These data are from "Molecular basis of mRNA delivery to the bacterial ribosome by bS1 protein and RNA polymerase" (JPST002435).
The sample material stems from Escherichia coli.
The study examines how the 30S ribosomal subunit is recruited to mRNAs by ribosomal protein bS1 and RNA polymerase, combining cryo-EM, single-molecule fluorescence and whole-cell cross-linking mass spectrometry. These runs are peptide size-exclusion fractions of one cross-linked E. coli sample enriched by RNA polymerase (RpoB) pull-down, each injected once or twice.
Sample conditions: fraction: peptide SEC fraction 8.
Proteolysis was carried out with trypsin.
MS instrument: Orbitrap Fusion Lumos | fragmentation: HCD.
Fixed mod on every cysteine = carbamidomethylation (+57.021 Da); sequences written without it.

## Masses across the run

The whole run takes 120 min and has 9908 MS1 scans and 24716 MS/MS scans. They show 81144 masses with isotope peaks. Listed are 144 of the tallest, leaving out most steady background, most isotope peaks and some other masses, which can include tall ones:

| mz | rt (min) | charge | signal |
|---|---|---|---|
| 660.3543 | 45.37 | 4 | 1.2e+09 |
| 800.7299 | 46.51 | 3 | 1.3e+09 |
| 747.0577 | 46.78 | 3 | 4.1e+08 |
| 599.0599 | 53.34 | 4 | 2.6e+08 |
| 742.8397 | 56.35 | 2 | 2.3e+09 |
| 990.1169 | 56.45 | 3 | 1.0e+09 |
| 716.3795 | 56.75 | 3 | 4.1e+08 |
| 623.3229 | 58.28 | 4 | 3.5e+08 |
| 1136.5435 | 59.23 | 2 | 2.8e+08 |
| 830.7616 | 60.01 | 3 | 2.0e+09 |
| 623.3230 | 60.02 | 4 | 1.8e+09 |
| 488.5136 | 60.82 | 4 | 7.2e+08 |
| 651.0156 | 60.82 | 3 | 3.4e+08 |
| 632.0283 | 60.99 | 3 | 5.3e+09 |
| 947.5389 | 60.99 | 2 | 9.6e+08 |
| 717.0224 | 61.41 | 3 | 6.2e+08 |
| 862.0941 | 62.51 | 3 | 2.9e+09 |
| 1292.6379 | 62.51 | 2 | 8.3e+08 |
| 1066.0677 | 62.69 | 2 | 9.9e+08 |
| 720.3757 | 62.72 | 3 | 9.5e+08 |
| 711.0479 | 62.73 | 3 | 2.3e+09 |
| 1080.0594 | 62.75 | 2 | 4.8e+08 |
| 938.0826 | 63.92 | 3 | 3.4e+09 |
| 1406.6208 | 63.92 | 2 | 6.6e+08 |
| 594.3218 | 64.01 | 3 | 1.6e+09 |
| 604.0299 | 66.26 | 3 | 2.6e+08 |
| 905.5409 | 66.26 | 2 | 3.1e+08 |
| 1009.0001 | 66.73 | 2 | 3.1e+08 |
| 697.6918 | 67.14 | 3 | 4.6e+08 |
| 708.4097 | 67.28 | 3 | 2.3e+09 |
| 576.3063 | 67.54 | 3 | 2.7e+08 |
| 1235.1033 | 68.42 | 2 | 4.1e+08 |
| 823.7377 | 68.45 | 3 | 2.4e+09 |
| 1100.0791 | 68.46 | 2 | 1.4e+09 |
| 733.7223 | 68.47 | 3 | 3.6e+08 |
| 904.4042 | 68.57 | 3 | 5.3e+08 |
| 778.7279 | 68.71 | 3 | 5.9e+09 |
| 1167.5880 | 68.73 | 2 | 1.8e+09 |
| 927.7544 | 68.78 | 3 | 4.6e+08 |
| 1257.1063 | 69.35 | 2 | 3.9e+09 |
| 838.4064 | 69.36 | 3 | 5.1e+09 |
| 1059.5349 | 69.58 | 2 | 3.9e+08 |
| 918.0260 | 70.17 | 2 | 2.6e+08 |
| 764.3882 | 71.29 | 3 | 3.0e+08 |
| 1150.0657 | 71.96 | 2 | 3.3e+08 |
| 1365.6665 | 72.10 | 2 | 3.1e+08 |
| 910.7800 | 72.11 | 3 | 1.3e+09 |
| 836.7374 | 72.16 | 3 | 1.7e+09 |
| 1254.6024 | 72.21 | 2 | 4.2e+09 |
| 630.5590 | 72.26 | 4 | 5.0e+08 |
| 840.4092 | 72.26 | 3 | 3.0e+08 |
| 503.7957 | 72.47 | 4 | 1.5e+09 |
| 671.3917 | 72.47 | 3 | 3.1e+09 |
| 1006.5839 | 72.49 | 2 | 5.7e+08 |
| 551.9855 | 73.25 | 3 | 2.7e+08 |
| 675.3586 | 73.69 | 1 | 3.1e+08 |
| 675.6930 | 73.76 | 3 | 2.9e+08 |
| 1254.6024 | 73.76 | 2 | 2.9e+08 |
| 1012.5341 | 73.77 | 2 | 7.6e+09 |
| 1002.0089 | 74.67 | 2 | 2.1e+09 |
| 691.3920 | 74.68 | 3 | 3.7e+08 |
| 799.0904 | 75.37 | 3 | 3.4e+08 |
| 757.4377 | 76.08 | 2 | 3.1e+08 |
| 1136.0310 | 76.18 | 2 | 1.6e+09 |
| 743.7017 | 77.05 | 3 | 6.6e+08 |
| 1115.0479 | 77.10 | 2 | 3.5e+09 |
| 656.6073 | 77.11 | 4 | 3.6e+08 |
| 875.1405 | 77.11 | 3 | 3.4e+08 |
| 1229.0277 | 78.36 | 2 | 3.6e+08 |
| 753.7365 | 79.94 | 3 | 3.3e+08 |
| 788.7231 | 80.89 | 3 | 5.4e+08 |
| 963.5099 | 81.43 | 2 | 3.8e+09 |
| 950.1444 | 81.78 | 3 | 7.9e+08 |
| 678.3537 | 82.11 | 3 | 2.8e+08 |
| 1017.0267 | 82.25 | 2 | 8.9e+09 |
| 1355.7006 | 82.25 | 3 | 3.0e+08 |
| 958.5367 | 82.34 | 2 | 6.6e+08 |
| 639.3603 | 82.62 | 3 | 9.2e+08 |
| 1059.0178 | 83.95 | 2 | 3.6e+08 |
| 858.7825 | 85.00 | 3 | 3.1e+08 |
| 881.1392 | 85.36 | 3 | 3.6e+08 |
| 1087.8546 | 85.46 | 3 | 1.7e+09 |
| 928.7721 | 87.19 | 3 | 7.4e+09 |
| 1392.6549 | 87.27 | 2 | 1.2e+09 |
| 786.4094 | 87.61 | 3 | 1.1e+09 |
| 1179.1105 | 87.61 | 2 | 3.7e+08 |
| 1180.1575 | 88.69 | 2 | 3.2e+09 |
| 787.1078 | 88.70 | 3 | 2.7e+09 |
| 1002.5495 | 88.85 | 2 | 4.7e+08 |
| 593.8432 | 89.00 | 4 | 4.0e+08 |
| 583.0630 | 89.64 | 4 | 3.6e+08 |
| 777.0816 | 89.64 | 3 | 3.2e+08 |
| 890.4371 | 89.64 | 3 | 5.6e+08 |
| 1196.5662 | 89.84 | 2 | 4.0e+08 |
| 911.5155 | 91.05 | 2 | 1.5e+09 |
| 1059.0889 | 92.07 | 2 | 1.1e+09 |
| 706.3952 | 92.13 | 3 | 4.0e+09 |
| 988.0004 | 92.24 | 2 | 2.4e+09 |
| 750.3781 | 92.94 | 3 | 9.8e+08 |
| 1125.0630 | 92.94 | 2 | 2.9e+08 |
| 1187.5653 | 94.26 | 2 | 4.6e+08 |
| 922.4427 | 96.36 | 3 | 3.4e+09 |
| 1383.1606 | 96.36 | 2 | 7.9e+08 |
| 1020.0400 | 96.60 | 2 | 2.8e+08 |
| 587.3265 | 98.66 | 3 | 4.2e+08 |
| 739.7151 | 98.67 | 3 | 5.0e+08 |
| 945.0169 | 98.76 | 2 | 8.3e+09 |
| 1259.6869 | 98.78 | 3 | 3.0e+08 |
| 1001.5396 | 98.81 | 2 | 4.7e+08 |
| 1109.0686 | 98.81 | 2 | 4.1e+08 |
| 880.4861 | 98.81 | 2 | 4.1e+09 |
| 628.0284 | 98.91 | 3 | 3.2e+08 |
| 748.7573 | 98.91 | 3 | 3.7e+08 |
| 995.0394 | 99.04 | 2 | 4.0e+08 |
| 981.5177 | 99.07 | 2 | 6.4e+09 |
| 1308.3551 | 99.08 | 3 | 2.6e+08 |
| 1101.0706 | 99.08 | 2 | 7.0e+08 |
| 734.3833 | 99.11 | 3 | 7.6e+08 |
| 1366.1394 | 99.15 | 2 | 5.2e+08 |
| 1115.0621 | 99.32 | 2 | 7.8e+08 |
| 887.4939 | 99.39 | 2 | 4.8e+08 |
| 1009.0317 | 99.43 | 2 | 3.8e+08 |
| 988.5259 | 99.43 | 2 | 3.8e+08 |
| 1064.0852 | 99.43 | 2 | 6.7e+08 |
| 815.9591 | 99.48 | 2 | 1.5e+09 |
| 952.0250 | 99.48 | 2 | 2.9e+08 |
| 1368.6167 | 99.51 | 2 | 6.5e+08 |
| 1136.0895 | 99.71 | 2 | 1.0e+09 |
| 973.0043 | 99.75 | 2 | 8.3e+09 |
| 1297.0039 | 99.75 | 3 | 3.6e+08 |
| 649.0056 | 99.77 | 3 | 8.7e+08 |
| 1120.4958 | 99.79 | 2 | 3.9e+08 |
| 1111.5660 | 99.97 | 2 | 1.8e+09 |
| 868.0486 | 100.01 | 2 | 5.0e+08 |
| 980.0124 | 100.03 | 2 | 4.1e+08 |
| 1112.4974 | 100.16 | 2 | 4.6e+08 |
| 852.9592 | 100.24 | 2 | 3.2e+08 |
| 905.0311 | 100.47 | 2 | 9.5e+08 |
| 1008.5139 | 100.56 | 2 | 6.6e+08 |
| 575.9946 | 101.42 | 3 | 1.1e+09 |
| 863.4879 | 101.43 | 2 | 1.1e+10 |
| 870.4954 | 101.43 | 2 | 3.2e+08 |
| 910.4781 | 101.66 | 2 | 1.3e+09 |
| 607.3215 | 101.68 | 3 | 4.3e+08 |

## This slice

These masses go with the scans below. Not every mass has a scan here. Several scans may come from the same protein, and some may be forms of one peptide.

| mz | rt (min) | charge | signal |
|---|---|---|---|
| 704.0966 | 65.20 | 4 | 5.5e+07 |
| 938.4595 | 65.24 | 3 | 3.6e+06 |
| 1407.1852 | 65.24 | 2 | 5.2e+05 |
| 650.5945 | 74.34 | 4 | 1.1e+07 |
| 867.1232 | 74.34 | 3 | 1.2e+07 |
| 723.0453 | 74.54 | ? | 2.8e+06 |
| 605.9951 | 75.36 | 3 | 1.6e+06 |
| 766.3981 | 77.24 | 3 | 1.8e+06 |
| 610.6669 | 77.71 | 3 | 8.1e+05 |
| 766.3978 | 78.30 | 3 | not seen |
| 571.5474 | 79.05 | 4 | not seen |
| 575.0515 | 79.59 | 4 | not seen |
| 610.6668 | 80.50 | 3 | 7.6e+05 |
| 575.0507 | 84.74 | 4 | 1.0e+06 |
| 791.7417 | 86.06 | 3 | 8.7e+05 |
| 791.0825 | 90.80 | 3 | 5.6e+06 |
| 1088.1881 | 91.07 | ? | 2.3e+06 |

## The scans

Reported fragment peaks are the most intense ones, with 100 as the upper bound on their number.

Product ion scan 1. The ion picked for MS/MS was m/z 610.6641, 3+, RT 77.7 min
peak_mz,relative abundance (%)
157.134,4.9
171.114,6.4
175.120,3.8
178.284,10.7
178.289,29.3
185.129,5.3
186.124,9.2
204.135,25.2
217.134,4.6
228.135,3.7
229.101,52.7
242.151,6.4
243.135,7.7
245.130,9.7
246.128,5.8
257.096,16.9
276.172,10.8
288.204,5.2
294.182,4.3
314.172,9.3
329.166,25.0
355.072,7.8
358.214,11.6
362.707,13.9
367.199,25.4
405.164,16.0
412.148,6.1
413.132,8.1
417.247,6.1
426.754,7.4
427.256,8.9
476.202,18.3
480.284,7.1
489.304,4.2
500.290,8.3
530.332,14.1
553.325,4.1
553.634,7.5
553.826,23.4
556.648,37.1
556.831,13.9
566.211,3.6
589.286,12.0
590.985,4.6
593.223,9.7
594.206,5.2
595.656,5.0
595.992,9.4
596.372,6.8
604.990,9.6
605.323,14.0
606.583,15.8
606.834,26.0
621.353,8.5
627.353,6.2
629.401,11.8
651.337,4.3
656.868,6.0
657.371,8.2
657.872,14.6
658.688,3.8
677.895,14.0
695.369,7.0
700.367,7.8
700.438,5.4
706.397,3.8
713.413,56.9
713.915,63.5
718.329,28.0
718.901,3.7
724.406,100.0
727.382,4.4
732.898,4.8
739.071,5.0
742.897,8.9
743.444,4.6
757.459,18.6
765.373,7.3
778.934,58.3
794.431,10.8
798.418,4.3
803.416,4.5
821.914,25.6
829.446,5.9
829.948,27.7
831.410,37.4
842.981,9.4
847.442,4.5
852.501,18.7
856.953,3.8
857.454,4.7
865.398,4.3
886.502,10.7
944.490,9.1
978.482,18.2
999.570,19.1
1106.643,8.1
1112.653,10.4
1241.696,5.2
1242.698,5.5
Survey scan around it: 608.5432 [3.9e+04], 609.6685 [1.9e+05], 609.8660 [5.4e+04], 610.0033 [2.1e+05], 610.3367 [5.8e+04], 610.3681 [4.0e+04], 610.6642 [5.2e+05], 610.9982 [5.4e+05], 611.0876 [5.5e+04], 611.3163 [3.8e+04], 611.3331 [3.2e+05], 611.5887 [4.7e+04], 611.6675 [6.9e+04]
Putative peptide: no confident match

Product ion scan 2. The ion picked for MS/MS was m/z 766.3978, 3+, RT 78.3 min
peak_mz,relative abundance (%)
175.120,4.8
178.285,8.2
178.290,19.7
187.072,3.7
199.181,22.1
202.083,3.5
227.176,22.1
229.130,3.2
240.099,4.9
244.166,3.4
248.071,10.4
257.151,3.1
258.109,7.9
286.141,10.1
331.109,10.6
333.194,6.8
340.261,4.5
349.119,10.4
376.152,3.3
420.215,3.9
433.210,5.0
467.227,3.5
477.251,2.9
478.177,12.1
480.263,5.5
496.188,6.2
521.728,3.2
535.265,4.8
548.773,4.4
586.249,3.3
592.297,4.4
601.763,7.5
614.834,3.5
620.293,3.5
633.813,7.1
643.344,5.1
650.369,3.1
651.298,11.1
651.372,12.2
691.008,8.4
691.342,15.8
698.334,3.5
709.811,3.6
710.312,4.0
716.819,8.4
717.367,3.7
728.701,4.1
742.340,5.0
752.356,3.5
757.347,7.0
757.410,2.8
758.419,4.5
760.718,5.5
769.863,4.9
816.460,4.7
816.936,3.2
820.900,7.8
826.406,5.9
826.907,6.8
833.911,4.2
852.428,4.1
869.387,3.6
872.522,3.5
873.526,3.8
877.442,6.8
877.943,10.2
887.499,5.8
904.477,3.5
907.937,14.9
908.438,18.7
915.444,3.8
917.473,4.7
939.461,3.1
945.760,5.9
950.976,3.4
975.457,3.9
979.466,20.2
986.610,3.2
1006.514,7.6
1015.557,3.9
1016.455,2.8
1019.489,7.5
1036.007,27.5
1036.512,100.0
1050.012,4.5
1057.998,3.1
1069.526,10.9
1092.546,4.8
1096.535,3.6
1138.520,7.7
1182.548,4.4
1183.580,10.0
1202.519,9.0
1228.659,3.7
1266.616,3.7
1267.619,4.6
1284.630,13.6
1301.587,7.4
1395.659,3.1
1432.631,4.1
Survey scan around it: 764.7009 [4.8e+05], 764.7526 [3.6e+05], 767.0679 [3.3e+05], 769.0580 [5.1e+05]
Putative peptide: LLLE(+14.02)YLE(+14.02)EKYEEHLYER, 90%
From: Glutathione S-transferase class-mu 26 kDa isozyme (P08515, Schistosoma japonicum)
Peak labels:
ion	m/z
y(15)^2	1036.007
a(2)	199.181
b(2)	227.176
y(14)^2	979.466
y(13)^2 M+1	908.438
y(15)^3 M+1	691.342
y(13)^2	907.937
y(15)^3	691.008
y(8)	1138.520
y(9)^2	633.813
y(12)^2 M+1	826.907
y(12)^2	826.406
parent-17^3	760.718
y(11)^2	769.863
y(1)	175.120
y(16)^2	1092.546
y(9) M+1	1267.619
b(3)	340.261
y(16)^3	728.701
y(7)	975.457
internal LE(+14.02)Y	420.215
y(5)	717.367
y(9)	1266.616
y(3)	467.227
y(10)^2	698.334
y(10)	1395.659

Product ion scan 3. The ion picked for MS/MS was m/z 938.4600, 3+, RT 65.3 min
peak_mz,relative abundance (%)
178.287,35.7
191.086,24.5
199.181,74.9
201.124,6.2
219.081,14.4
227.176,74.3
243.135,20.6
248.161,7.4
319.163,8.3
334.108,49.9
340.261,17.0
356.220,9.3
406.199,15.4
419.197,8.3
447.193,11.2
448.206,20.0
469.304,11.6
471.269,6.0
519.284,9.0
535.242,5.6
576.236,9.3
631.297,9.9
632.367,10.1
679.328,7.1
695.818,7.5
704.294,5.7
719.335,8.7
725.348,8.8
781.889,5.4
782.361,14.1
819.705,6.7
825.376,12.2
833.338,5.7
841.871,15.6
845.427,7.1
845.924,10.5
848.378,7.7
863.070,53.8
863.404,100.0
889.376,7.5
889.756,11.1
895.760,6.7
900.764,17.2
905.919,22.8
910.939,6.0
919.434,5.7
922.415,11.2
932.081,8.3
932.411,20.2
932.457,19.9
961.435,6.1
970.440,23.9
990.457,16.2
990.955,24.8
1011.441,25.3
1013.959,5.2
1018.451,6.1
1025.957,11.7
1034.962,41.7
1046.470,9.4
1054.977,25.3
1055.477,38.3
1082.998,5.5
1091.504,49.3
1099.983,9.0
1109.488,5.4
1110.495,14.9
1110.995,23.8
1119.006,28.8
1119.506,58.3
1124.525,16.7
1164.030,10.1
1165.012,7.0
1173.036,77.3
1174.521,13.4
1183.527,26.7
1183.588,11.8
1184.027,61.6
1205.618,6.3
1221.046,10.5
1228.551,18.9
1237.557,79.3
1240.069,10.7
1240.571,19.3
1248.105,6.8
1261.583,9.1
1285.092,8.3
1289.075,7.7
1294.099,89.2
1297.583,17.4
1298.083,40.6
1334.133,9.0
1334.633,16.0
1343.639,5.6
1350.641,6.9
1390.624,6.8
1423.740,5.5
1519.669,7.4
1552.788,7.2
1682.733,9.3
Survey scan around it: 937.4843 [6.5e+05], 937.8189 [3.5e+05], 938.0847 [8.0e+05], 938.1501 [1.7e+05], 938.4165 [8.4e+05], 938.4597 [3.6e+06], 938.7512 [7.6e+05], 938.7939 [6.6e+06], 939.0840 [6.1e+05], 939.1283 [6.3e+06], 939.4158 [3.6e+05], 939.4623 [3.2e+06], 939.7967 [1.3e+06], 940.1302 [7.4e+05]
Compared with scan 2, the neutral mass is about 516.19 Da heavier. Shared peaks include that scan's b(2) and b(3). Shifted by that mass, divided by the ion's charge: scan 2's y(14)^2 to 1237.557 (y(19)^2 here), y(15)^2 to 1294.099 (y(20)^2 here), y(15)^3 to 863.070 (y(20)^3 here), y(16)^2 to 1350.641 (y(21)^2 here), y(16)^3 to 900.764 (y(21)^3 here).
Putative peptide: LLLEYLEEKYEEHLYERDEGDK, 99%
From: Glutathione S-transferase class-mu 26 kDa isozyme (P08515, Schistosoma japonicum)
Peak labels:
ion	m/z
y(20)^3 M+1	863.404
y(20)^2	1294.099
y(19)^2	1237.557
y(18)^2	1173.036
a(2)	199.181
b(2)	227.176
y(20)^3	863.070
y(17)^2	1091.504
y(16)^2	1034.962
y(8)	1011.441
y(15)^2	970.440
y(14)^2	905.919
internal LE	243.135
y(4)	448.206
parent-18^3	932.457
y(19)-18^2	1228.551
y(21)^3	900.764
b(3)	340.261
y(9)	1124.525
b(21)^2 M+1	1334.633
y(13)^2	841.871
internal LEY	406.199
y(19)^3	825.376
b(18)^2	1183.588
y(16)-18^2	1025.957
b(4)	469.304
b(13)^2 M+1	845.924
b(5)	632.367
y(18)-18^2	1164.030
y(10)^2	631.297
y(13)	1682.733
internal LLE	356.220
y(10)	1261.583
internal LLEY	519.284
b(21)^2	1334.133
y(6)	719.335
y(3)	319.163
y(20)-18^2	1285.092
y(7)	848.378
y(11)^2	695.818
y(12)	1519.669
b(12)	1552.788
b(13)^2	845.427
y(21)^2	1350.641
b(19)^2	1248.105
y(11)	1390.624
y(15)-18^2	961.435
internal EYLE	535.242
y(17)-17^2	1082.998
b(11)	1423.740
Looks chimeric with: SMDLEQECEQLREELNETNSETK (3+), giving b(2) 219.081, y(2) 248.161, b(3) 334.108, b(4) 447.193, b(5) 576.236, y(6) 679.328, b(6) 704.294, b(7) 833.338, y(8) 922.415

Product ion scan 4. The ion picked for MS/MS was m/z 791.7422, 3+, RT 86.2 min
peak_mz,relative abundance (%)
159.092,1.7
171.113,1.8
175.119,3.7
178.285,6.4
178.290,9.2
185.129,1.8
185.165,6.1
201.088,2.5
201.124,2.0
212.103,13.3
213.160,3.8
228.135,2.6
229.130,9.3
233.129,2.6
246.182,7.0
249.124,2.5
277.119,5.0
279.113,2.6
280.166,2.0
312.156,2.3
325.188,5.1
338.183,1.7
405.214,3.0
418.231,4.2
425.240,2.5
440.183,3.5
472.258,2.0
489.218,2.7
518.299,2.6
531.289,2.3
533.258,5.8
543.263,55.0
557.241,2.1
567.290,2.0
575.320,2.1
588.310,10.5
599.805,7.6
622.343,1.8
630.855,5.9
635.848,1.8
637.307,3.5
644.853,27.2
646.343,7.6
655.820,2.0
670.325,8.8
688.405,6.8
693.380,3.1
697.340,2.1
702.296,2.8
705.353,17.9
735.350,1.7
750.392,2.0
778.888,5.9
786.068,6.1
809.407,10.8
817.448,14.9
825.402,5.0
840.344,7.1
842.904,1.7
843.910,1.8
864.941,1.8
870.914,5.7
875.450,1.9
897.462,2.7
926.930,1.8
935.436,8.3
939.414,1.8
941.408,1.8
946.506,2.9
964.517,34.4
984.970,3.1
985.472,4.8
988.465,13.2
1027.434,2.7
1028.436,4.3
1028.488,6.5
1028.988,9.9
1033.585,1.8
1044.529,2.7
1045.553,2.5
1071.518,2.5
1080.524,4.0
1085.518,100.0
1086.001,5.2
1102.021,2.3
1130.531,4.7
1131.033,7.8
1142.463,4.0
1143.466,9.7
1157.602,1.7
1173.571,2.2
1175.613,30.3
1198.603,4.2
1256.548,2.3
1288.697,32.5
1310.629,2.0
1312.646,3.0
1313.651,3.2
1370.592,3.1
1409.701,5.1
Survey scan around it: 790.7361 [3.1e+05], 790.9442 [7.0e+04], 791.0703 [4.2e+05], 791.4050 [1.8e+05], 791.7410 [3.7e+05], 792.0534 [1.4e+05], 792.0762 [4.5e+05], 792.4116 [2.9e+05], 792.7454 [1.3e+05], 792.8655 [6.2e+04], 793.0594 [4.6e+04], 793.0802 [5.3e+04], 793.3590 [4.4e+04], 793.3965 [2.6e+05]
Putative peptide: no peptide assigned

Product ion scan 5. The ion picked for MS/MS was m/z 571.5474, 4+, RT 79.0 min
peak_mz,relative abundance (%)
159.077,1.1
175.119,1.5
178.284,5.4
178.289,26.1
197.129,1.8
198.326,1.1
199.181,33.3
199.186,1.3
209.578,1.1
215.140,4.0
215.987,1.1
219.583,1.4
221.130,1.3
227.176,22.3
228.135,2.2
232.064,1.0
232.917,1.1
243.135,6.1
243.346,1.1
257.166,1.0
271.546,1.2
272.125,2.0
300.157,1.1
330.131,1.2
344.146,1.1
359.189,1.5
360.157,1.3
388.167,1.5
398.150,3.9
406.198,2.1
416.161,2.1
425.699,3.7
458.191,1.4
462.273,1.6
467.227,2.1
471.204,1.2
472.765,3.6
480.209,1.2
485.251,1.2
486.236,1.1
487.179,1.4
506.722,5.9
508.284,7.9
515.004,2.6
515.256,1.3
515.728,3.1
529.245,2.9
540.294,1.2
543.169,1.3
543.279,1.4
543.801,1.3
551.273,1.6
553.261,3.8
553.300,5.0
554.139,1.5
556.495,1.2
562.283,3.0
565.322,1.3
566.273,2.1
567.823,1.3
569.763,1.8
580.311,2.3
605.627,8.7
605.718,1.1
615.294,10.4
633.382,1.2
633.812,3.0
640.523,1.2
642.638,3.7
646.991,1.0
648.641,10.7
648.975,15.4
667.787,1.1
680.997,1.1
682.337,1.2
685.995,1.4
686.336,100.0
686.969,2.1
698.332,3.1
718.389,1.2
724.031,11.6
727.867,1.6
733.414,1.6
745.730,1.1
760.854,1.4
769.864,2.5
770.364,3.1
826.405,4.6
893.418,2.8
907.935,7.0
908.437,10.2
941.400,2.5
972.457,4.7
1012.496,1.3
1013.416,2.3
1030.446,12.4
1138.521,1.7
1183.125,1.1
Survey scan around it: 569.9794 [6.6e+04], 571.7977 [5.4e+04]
Against scan 2, the neutral mass is about 14.01 Da lighter. Shared peaks include scan 2's y(1), y(3), y(8), y(9)^2, y(10)^2, y(11)^2, y(12)^2 and y(13)^2. Shifted by that mass, divided by the ion's charge: that scan's y(14)^2 to 972.457, y(15)^3 to 686.336, y(16)^3 to 724.031.
Putative peptide: LLLEYLE(+14.02)EKYEEHLYER, 80%; or LLLEYLEE(+14.02)KYEEHLYER, 10%
From: Glutathione S-transferase class-mu 26 kDa isozyme (P08515, Schistosoma japonicum)
Peak labels (best match):
ion	m/z
y(15)^3	686.336
a(2)	199.181
b(2)	227.176
y(14)^3 M+1	648.975
y(16)^3	724.031
y(14)^3	648.641
y(13)^2 M+1	908.437
y(13)^3	605.627
y(13)^2	907.935
internal LE	243.135
y(14)^2	972.457
y(12)^2	826.405
internal LE-28	215.140
y(11)^2 M+1	770.364
y(10)^2	698.332
y(9)^2	633.812
y(15)^4	515.004
y(11)^2	769.864
y(4)	580.311
y(3)	467.227
internal LEY	406.198
y(8)^2	569.763
y(8)	1138.521
y(12)^3	551.273
y(5)^2	359.189
y(1)	175.119
y(11)-18^2	760.854
y(16)^4	543.279
y(15)^4 M+1	515.256

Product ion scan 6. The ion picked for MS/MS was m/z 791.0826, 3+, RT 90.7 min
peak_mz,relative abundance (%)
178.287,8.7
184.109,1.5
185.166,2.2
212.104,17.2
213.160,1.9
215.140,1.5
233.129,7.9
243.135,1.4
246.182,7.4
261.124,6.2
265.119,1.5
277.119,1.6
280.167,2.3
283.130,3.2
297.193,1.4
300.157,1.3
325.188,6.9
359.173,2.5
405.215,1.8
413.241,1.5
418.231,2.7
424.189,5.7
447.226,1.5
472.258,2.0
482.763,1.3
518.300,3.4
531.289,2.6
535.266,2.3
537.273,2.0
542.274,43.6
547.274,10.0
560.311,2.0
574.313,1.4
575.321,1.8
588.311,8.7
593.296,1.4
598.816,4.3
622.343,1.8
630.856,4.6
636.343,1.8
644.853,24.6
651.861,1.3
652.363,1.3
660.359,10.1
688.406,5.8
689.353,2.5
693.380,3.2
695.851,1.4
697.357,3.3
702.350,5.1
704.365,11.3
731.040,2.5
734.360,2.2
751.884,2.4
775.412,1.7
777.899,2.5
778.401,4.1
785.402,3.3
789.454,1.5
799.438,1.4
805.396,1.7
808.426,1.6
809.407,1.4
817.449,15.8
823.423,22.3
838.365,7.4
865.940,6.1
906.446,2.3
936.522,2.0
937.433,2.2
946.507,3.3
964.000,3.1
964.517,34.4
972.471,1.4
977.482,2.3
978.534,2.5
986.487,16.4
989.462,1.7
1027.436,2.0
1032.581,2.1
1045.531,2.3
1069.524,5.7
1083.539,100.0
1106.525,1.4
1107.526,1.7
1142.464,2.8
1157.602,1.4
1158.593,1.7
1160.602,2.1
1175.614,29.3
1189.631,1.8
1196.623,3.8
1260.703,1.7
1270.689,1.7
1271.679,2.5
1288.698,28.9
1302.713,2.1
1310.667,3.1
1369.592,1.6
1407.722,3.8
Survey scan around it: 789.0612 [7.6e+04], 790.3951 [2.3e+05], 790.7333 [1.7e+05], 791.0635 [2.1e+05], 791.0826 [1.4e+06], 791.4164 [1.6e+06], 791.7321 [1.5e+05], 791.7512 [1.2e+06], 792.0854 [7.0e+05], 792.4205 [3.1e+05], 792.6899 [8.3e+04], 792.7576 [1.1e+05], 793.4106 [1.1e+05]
Putative peptide: not identified

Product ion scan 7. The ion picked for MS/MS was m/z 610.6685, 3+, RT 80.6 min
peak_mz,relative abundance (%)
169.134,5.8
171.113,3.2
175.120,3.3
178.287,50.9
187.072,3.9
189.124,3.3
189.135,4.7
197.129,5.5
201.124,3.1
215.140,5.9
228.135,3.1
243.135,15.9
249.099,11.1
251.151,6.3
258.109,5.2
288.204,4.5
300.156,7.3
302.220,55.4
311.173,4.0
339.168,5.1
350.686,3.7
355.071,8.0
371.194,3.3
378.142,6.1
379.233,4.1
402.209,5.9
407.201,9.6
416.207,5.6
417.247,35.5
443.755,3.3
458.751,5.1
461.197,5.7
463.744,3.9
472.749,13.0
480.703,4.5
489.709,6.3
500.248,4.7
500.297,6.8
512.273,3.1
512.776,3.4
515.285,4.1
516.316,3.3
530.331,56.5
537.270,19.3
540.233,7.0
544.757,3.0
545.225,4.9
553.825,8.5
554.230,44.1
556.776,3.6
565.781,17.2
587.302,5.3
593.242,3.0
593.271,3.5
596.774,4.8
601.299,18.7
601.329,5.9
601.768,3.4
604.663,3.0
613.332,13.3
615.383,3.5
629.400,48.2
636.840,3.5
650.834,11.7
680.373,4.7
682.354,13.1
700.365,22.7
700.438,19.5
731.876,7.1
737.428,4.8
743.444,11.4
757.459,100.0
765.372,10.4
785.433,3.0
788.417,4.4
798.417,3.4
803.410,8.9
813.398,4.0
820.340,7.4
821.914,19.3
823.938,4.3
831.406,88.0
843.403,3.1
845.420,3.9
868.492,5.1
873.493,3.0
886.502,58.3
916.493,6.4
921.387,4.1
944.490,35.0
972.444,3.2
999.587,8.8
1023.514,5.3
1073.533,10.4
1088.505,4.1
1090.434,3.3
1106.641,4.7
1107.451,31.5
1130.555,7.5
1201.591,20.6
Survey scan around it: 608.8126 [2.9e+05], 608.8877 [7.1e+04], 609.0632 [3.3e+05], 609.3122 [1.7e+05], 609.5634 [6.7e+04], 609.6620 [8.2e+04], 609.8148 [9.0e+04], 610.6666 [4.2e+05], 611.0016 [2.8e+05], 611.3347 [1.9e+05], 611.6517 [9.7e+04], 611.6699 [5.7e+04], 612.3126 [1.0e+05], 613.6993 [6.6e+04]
Putative peptide: E(+14.02)RAEISMLEGAVLDIR(+14.02), 20%; or ERAE(+14.02)ISMLEGAVLDIR(+14.02), 20%; or ERAE(+14.02)ISMLEGAVLD(+14.02)IR, 15%; or E(+14.02)RAEISMLEGAVLD(+14.02)IR, 15%
From: Glutathione S-transferase class-mu 26 kDa isozyme (P08515, Schistosoma japonicum), if the peptide is right
Peak labels (best match):
ion	m/z
y(7)	757.459
b(7)	831.406
y(8)	886.502
y(4)	530.331
y(2)	302.220
y(5)	629.400
y(3)	417.247
b(8)	944.490
b(6)	700.365
b(11)	1201.591
y(6)	700.438
b(9)^2	537.270
b(11)^2	601.299
b(10)^2	565.781
internal EI	243.135
b(5)	613.332
b(6)-18	682.354
b(8)^2	472.749
b(12)^2	650.834
b(9)	1073.533
b(7)-18^2	407.201
a(7)	803.410
y(9)	999.587
b(10)	1130.555
internal LEG	300.156
y(9)^2	500.297
a(8)	916.493
internal EI-28	215.140
b(7)^2	416.207
internal EGA	258.109
y(8)-18	868.492
y(1)	189.135
b(4)	500.248
y(7)^2	379.233
b(7)-18	813.398
internal EG	187.072
b(8)-18^2	463.744
b(6)^2	350.686
b(10)-18^2	556.776
y(8)^2	443.755
internal LEGA	371.194
internal AV	171.113
internal IS	201.124
internal GAV	228.135
parent-18^3	604.663

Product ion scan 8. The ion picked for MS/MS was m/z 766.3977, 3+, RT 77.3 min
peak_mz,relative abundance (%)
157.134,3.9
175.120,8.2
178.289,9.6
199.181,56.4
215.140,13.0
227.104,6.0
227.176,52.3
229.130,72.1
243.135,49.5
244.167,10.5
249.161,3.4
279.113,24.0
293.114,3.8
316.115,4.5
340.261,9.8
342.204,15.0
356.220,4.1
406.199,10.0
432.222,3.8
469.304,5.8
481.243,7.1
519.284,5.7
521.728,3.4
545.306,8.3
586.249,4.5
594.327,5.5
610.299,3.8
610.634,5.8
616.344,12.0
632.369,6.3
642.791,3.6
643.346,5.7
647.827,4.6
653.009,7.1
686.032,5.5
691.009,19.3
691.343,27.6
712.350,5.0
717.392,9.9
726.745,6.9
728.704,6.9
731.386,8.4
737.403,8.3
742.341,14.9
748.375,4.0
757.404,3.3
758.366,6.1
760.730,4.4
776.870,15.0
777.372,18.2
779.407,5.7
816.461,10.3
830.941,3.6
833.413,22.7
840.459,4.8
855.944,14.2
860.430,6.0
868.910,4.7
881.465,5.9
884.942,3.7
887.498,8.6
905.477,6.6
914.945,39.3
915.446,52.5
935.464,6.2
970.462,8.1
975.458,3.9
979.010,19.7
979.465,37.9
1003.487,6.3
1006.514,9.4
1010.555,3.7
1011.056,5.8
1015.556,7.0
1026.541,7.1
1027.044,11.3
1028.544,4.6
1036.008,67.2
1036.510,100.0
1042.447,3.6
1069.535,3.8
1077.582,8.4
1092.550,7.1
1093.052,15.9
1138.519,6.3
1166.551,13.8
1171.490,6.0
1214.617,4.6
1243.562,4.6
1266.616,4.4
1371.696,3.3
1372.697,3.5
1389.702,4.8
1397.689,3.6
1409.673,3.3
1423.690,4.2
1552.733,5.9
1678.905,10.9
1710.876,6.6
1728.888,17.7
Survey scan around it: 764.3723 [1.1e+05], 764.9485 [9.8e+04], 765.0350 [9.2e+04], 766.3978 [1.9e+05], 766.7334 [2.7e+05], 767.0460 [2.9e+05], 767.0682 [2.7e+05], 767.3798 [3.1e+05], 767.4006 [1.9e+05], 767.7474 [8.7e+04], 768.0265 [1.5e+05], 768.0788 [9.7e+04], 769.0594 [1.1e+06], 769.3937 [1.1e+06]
The same precursor as scan 2. A modification may sit on another residue here, which would move the fragments between the two sites. Recurring here: scan 2's b(2), b(3), y(1), y(14)^2, y(15)^2, y(15)^3, y(16)^2 and y(16)^3.
Putative peptide: LLLEYLEEKYE(+14.02)EHLYE(+14.02)R, 90%
From: Glutathione S-transferase class-mu 26 kDa isozyme (P08515, Schistosoma japonicum)
Peak labels:
ion	m/z
y(15)^2 M+1	1036.510
y(15)^2	1036.008
a(2)	199.181
y(13)^2 M+1	915.446
b(2)	227.176
y(13)^2	914.945
y(14)^2	979.465
y(15)^3 M+1	691.343
y(12)^2	833.413
y(15)^3	691.009
y(11)^2 M+1	777.372
y(16)^2 M+1	1093.052
y(11)^2	776.870
y(8)	1166.551
internal LEY	406.199
b(3)	340.261
y(5)	731.386
y(1)	175.120
y(14)-18^2	970.462
y(16)^2	1092.550
y(3)	481.243
y(16)^3	728.704
b(5)	632.369
y(7)	1003.487
y(6)	860.430
y(11)	1552.733
b(4)	469.304
internal LLEY	519.284
y(4)	594.327
y(10)^2	712.350
y(9)^2	647.827
y(10)	1423.690
internal LLE	356.220

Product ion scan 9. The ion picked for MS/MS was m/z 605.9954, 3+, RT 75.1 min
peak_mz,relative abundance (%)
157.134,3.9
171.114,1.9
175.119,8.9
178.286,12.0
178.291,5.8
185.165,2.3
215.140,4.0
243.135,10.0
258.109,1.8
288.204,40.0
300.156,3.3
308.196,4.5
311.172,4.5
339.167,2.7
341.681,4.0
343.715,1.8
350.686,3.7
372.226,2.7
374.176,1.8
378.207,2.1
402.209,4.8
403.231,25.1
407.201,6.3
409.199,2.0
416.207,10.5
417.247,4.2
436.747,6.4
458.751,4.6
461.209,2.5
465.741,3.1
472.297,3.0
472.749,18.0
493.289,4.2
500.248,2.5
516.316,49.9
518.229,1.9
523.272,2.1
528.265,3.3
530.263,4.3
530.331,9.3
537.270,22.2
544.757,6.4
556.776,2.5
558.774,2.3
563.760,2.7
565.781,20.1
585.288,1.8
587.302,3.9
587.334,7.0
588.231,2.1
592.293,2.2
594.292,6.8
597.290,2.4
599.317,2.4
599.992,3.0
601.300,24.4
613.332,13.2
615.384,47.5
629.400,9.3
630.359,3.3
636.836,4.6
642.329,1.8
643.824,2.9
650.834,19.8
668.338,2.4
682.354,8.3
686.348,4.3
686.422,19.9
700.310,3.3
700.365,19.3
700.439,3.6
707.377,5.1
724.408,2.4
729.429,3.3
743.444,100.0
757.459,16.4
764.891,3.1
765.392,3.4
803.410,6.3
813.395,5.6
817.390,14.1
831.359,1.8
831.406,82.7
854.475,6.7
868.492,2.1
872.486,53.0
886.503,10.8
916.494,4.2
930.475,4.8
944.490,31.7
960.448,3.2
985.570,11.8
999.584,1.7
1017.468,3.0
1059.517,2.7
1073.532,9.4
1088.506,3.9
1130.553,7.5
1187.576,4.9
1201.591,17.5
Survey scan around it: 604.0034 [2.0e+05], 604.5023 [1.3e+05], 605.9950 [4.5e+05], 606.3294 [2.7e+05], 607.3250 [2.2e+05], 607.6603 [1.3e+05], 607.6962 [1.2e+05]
Putative peptide: ERAE(+14.02)ISMLEGAVLDIR, 35%; or E(+14.02)RAEISMLEGAVLDIR, 35%; or ER(+14.02)AEISMLEGAVLDIR, 15%
From: Glutathione S-transferase class-mu 26 kDa isozyme (P08515, Schistosoma japonicum)
Peak labels (best match):
ion	m/z
y(7)	743.444
b(7)	831.406
y(8)	872.486
y(4)	516.316
y(5)	615.384
y(2)	288.204
b(8)	944.490
y(3)	403.231
b(11)^2	601.300
b(9)^2	537.270
b(10)^2	565.781
y(6)	686.422
b(12)^2	650.834
b(6)	700.365
b(8)^2	472.749
b(11)	1201.591
b(5)	613.332
y(9)	985.570
b(7)^2	416.207
internal LE	243.135
b(9)	1073.532
y(1)	175.119
b(6)-18	682.354
b(10)	1130.553
y(8)-18	854.475
y(8)^2	436.747
b(7)-18^2	407.201
a(7)	803.410
b(7)-18	813.395
b(13)^2	707.377
y(5)^2	308.196
y(9)^2	493.289
a(8)	916.494
b(6)-18^2	341.681
internal LE-28	215.140
b(6)^2	350.686
b(14)^2 M+1	765.392
b(9)-18^2	528.265
internal LEG	300.156
b(14)^2	764.891
parent-18^3	599.992
y(7)^2	372.226
b(4)	500.248
b(10)-18^2	556.776
internal SMLE	461.209
b(11)-18^2	592.293
internal AV	171.114
y(6)^2	343.715
internal EGA	258.109
internal MLE	374.176

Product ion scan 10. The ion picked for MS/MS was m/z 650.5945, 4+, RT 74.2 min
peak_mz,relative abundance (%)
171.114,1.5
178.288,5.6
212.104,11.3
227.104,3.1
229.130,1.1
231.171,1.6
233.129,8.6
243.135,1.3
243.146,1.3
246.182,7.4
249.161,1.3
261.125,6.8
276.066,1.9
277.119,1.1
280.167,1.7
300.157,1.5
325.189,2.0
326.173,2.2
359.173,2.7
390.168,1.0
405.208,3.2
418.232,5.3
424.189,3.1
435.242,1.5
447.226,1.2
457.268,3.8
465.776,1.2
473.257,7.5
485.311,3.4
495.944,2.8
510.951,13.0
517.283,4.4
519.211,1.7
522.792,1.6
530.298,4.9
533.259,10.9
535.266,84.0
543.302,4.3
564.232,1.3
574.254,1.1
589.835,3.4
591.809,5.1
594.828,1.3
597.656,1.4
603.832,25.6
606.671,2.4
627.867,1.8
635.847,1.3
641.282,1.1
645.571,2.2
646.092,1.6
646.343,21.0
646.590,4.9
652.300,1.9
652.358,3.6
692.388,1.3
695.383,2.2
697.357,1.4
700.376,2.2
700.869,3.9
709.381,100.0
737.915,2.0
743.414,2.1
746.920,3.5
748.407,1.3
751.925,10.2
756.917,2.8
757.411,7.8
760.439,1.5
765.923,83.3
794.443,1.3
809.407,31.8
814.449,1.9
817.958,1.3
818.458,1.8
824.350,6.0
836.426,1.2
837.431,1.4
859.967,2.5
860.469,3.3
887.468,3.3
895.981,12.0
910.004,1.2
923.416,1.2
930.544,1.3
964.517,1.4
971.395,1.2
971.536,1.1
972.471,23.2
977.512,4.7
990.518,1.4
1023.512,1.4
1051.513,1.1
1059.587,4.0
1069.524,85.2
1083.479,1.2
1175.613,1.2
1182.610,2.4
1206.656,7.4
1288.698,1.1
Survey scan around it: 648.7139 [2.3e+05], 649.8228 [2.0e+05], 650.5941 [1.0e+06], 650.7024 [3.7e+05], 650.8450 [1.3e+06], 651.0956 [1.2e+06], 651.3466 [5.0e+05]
Putative peptide: NKKFELGLEFPNLPYYIDGDVK, 99%
From: Glutathione S-transferase class-mu 26 kDa isozyme (P08515, Schistosoma japonicum)
Peak labels:
ion	m/z
b(12)^2	709.381
y(9)	1069.524
y(9)^2	535.266
b(13)^2	765.923
y(7)	809.407
b(10)^2	603.832
y(8)	972.471
y(6)	646.343
b(13)^3	510.951
b(15)^2	895.981
internal PN	212.104
y(5)	533.259
internal PY-28	233.129
b(13)-17^2	757.411
b(12)^3	473.257
b(10)	1206.656
y(2)	246.182
internal PY	261.125
y(4)	418.232
y(10)^2	591.809
b(9)^2	530.298
b(16)^2	977.512
b(14)^3	543.302
b(9)	1059.587
b(12)-17^2	700.869
b(11)^2	652.358
b(15)-17^2	887.468
y(7)^2	405.208
internal PYY	424.189
b(13)-18^2	756.917
internal FPN	359.173
y(10)	1182.610
b(12)-18^2	700.376
b(6)-17	743.414
internal PNL	325.189
b(14)^2	814.449
internal PYYID	652.300
parent-18^4	646.092
internal LG	171.114
internal ELG	300.157
b(11)^3	435.242
b(6)	760.439
y(12)^2	697.357
b(15)^3	597.656
b(8)	930.544
b(10)-18^2	594.828
internal EL	243.135
b(2)	243.146
internal FELG	447.226
b(8)^2	465.776
y(9)-18	1051.513
internal FE	277.119

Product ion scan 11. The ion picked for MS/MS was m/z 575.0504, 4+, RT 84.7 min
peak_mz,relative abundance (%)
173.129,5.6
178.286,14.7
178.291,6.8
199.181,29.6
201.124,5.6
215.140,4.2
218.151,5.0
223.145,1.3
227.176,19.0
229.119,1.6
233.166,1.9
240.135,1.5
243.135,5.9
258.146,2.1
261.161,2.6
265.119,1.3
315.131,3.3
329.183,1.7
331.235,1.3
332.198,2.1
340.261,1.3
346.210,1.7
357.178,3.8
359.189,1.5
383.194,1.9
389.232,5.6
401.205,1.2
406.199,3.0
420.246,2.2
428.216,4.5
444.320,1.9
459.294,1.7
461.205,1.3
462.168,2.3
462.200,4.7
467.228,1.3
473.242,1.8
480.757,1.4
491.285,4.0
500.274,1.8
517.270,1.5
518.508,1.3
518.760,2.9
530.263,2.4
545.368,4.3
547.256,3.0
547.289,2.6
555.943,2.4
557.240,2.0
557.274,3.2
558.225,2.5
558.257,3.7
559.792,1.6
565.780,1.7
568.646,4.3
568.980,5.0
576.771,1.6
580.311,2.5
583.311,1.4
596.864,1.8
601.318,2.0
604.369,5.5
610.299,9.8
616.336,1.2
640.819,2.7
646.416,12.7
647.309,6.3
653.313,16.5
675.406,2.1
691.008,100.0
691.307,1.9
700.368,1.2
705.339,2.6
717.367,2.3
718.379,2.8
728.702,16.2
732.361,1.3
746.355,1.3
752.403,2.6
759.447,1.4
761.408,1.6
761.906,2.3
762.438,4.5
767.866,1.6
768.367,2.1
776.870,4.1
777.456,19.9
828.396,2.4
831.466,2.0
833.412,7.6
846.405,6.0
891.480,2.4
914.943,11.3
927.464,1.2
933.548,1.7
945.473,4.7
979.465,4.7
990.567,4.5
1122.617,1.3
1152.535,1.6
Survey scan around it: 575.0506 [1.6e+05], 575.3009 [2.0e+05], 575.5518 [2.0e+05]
Same neutral mass as scan 2, in a different charge state, but 6 min later. A modification may sit on another residue here, which would move the fragments between the two sites. The peaks in common include that scan's b(2), b(3), y(3), y(5), y(14)^2, y(15)^3 and y(16)^3.
Putative peptide: LLLEYLE(+14.02)EKYE(+14.02)EHLYER, 75%; or LLLEYLEE(+14.02)KYE(+14.02)EHLYER, 10%
From: Glutathione S-transferase class-mu 26 kDa isozyme (P08515, Schistosoma japonicum)
Peak labels (best match):
ion	m/z
y(15)^3	691.008
a(2)	199.181
b(2)	227.176
y(14)^3	653.313
y(16)^3	728.702
y(13)^2	914.943
y(13)^3	610.299
y(12)^2	833.412
y(6)	846.405
internal LE	243.135
y(14)^2	979.465
internal LE-28	215.140
y(11)^2	776.870
internal LEY	406.199
y(15)^4 M+1	518.760
y(9)^2	640.819
y(10)^2	705.339
y(4)	580.311
y(12)^3	555.943
y(6)-18	828.396
y(5)	717.367
y(11)-18^2 M+1	768.367
internal EK	258.146
internal E(+14.02)EK-18	383.194
y(11)-18^2	767.866
y(8)	1152.535
y(8)^2	576.771
internal EK-18	240.135
y(5)^2	359.189
y(15)^4	518.508
b(3)	340.261
y(3)	467.228
internal E(+14.02)EK	401.205

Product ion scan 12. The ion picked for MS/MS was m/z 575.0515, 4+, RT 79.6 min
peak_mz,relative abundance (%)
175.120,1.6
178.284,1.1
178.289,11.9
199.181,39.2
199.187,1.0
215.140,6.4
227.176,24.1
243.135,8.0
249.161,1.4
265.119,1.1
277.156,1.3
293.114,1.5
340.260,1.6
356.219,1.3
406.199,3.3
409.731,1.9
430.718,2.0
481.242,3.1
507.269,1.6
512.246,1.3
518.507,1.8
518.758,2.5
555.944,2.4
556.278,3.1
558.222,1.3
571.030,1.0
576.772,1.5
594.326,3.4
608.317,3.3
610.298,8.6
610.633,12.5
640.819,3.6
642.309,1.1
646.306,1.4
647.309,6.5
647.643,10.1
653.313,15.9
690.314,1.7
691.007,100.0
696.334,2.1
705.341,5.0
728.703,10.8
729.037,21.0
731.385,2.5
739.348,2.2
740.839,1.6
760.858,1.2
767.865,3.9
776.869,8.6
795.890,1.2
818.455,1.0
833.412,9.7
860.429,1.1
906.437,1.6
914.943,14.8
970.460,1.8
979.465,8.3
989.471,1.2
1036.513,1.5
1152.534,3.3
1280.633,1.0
Same neutral mass as scan 2, in a different charge state. A modification may sit on another residue here, which would move the fragments between the two sites. Shared peaks include that scan's b(2), b(3), y(1), y(14)^2, y(15)^3 and y(16)^3.
Putative peptide: LLLEYLE(+14.02)EKYEEHLYE(+14.02)R, 85%
From: Glutathione S-transferase class-mu 26 kDa isozyme (P08515, Schistosoma japonicum)
Peak labels:
ion	m/z
y(15)^3	691.007
a(2)	199.181
b(2)	227.176
y(16)^3 M+1	729.037
y(14)^3	653.313
y(13)^2	914.943
y(13)^3 M+1	610.633
y(16)^3	728.703
y(12)^2	833.412
y(13)^3	610.298
y(11)^2	776.869
y(14)^2	979.465
internal LE	243.135
internal LE-28	215.140
y(10)^2	705.341
y(11)-18^2	767.865
y(9)^2	640.819
y(4)	594.326
y(8)	1152.534
internal LEY	406.199
y(3)	481.242
y(12)^3 M+1	556.278
y(15)^4 M+1	518.758
y(5)	731.385
y(12)^3	555.944
y(10)-18^2	696.334
y(6)^2	430.718
y(14)-18^2	970.460
y(15)^4	518.507
y(1)	175.120
b(3)	340.260
y(13)-17^2	906.437
internal EY	293.114
y(8)^2	576.772
internal YL-28	249.161
internal LLE	356.219
internal YL	277.156
y(7)	989.471
internal EY-28	265.119
y(6)	860.429
y(9)	1280.633

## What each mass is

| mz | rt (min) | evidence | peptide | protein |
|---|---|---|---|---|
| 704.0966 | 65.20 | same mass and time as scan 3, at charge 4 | LLLEYLEEKYEEHLYERDEGDK | Glutathione S-transferase class-mu 26 kDa isozyme (P08515) |
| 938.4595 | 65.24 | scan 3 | LLLEYLEEKYEEHLYERDEGDK | Glutathione S-transferase class-mu 26 kDa isozyme (P08515) |
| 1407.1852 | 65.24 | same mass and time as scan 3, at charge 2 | LLLEYLEEKYEEHLYERDEGDK | Glutathione S-transferase class-mu 26 kDa isozyme (P08515) |
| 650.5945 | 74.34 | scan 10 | NKKFELGLEFPNLPYYIDGDVK | Glutathione S-transferase class-mu 26 kDa isozyme (P08515) |
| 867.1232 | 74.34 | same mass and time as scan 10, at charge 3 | NKKFELGLEFPNLPYYIDGDVK | Glutathione S-transferase class-mu 26 kDa isozyme (P08515) |
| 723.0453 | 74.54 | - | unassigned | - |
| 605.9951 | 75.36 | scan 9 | ERAE(+14.02)ISMLEGAVLDIR (site uncertain) | Glutathione S-transferase class-mu 26 kDa isozyme (P08515) |
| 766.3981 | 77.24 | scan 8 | LLLEYLEEKYE(+14.02)EHLYE(+14.02)R | Glutathione S-transferase class-mu 26 kDa isozyme (P08515) |
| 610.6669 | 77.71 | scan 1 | unassigned | - |
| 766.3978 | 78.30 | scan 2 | LLLE(+14.02)YLE(+14.02)EKYEEHLYER | Glutathione S-transferase class-mu 26 kDa isozyme (P08515) |
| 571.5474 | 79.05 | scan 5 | LLLEYLE(+14.02)EKYEEHLYER (site uncertain) | Glutathione S-transferase class-mu 26 kDa isozyme (P08515) |
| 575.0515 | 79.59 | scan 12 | LLLEYLE(+14.02)EKYEEHLYE(+14.02)R | Glutathione S-transferase class-mu 26 kDa isozyme (P08515) |
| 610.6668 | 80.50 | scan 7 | E(+14.02)RAEISMLEGAVLDIR(+14.02) (only a guess) | Glutathione S-transferase class-mu 26 kDa isozyme (P08515), if the peptide is right |
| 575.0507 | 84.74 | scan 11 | LLLEYLE(+14.02)EKYE(+14.02)EHLYER (site uncertain) | Glutathione S-transferase class-mu 26 kDa isozyme (P08515) |
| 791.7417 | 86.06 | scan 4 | unassigned | - |
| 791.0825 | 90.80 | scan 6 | unassigned | - |
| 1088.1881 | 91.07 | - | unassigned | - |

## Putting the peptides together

- Scans 2, 3, 5, 8, 9, 10, 11 and 12: 4 peptides of Glutathione S-transferase class-mu 26 kDa isozyme (P08515, Schistosoma japonicum). These scans cover residues 19-40, 43-64 and 88-103 of its 218 residues. Scan 7 may belong here too.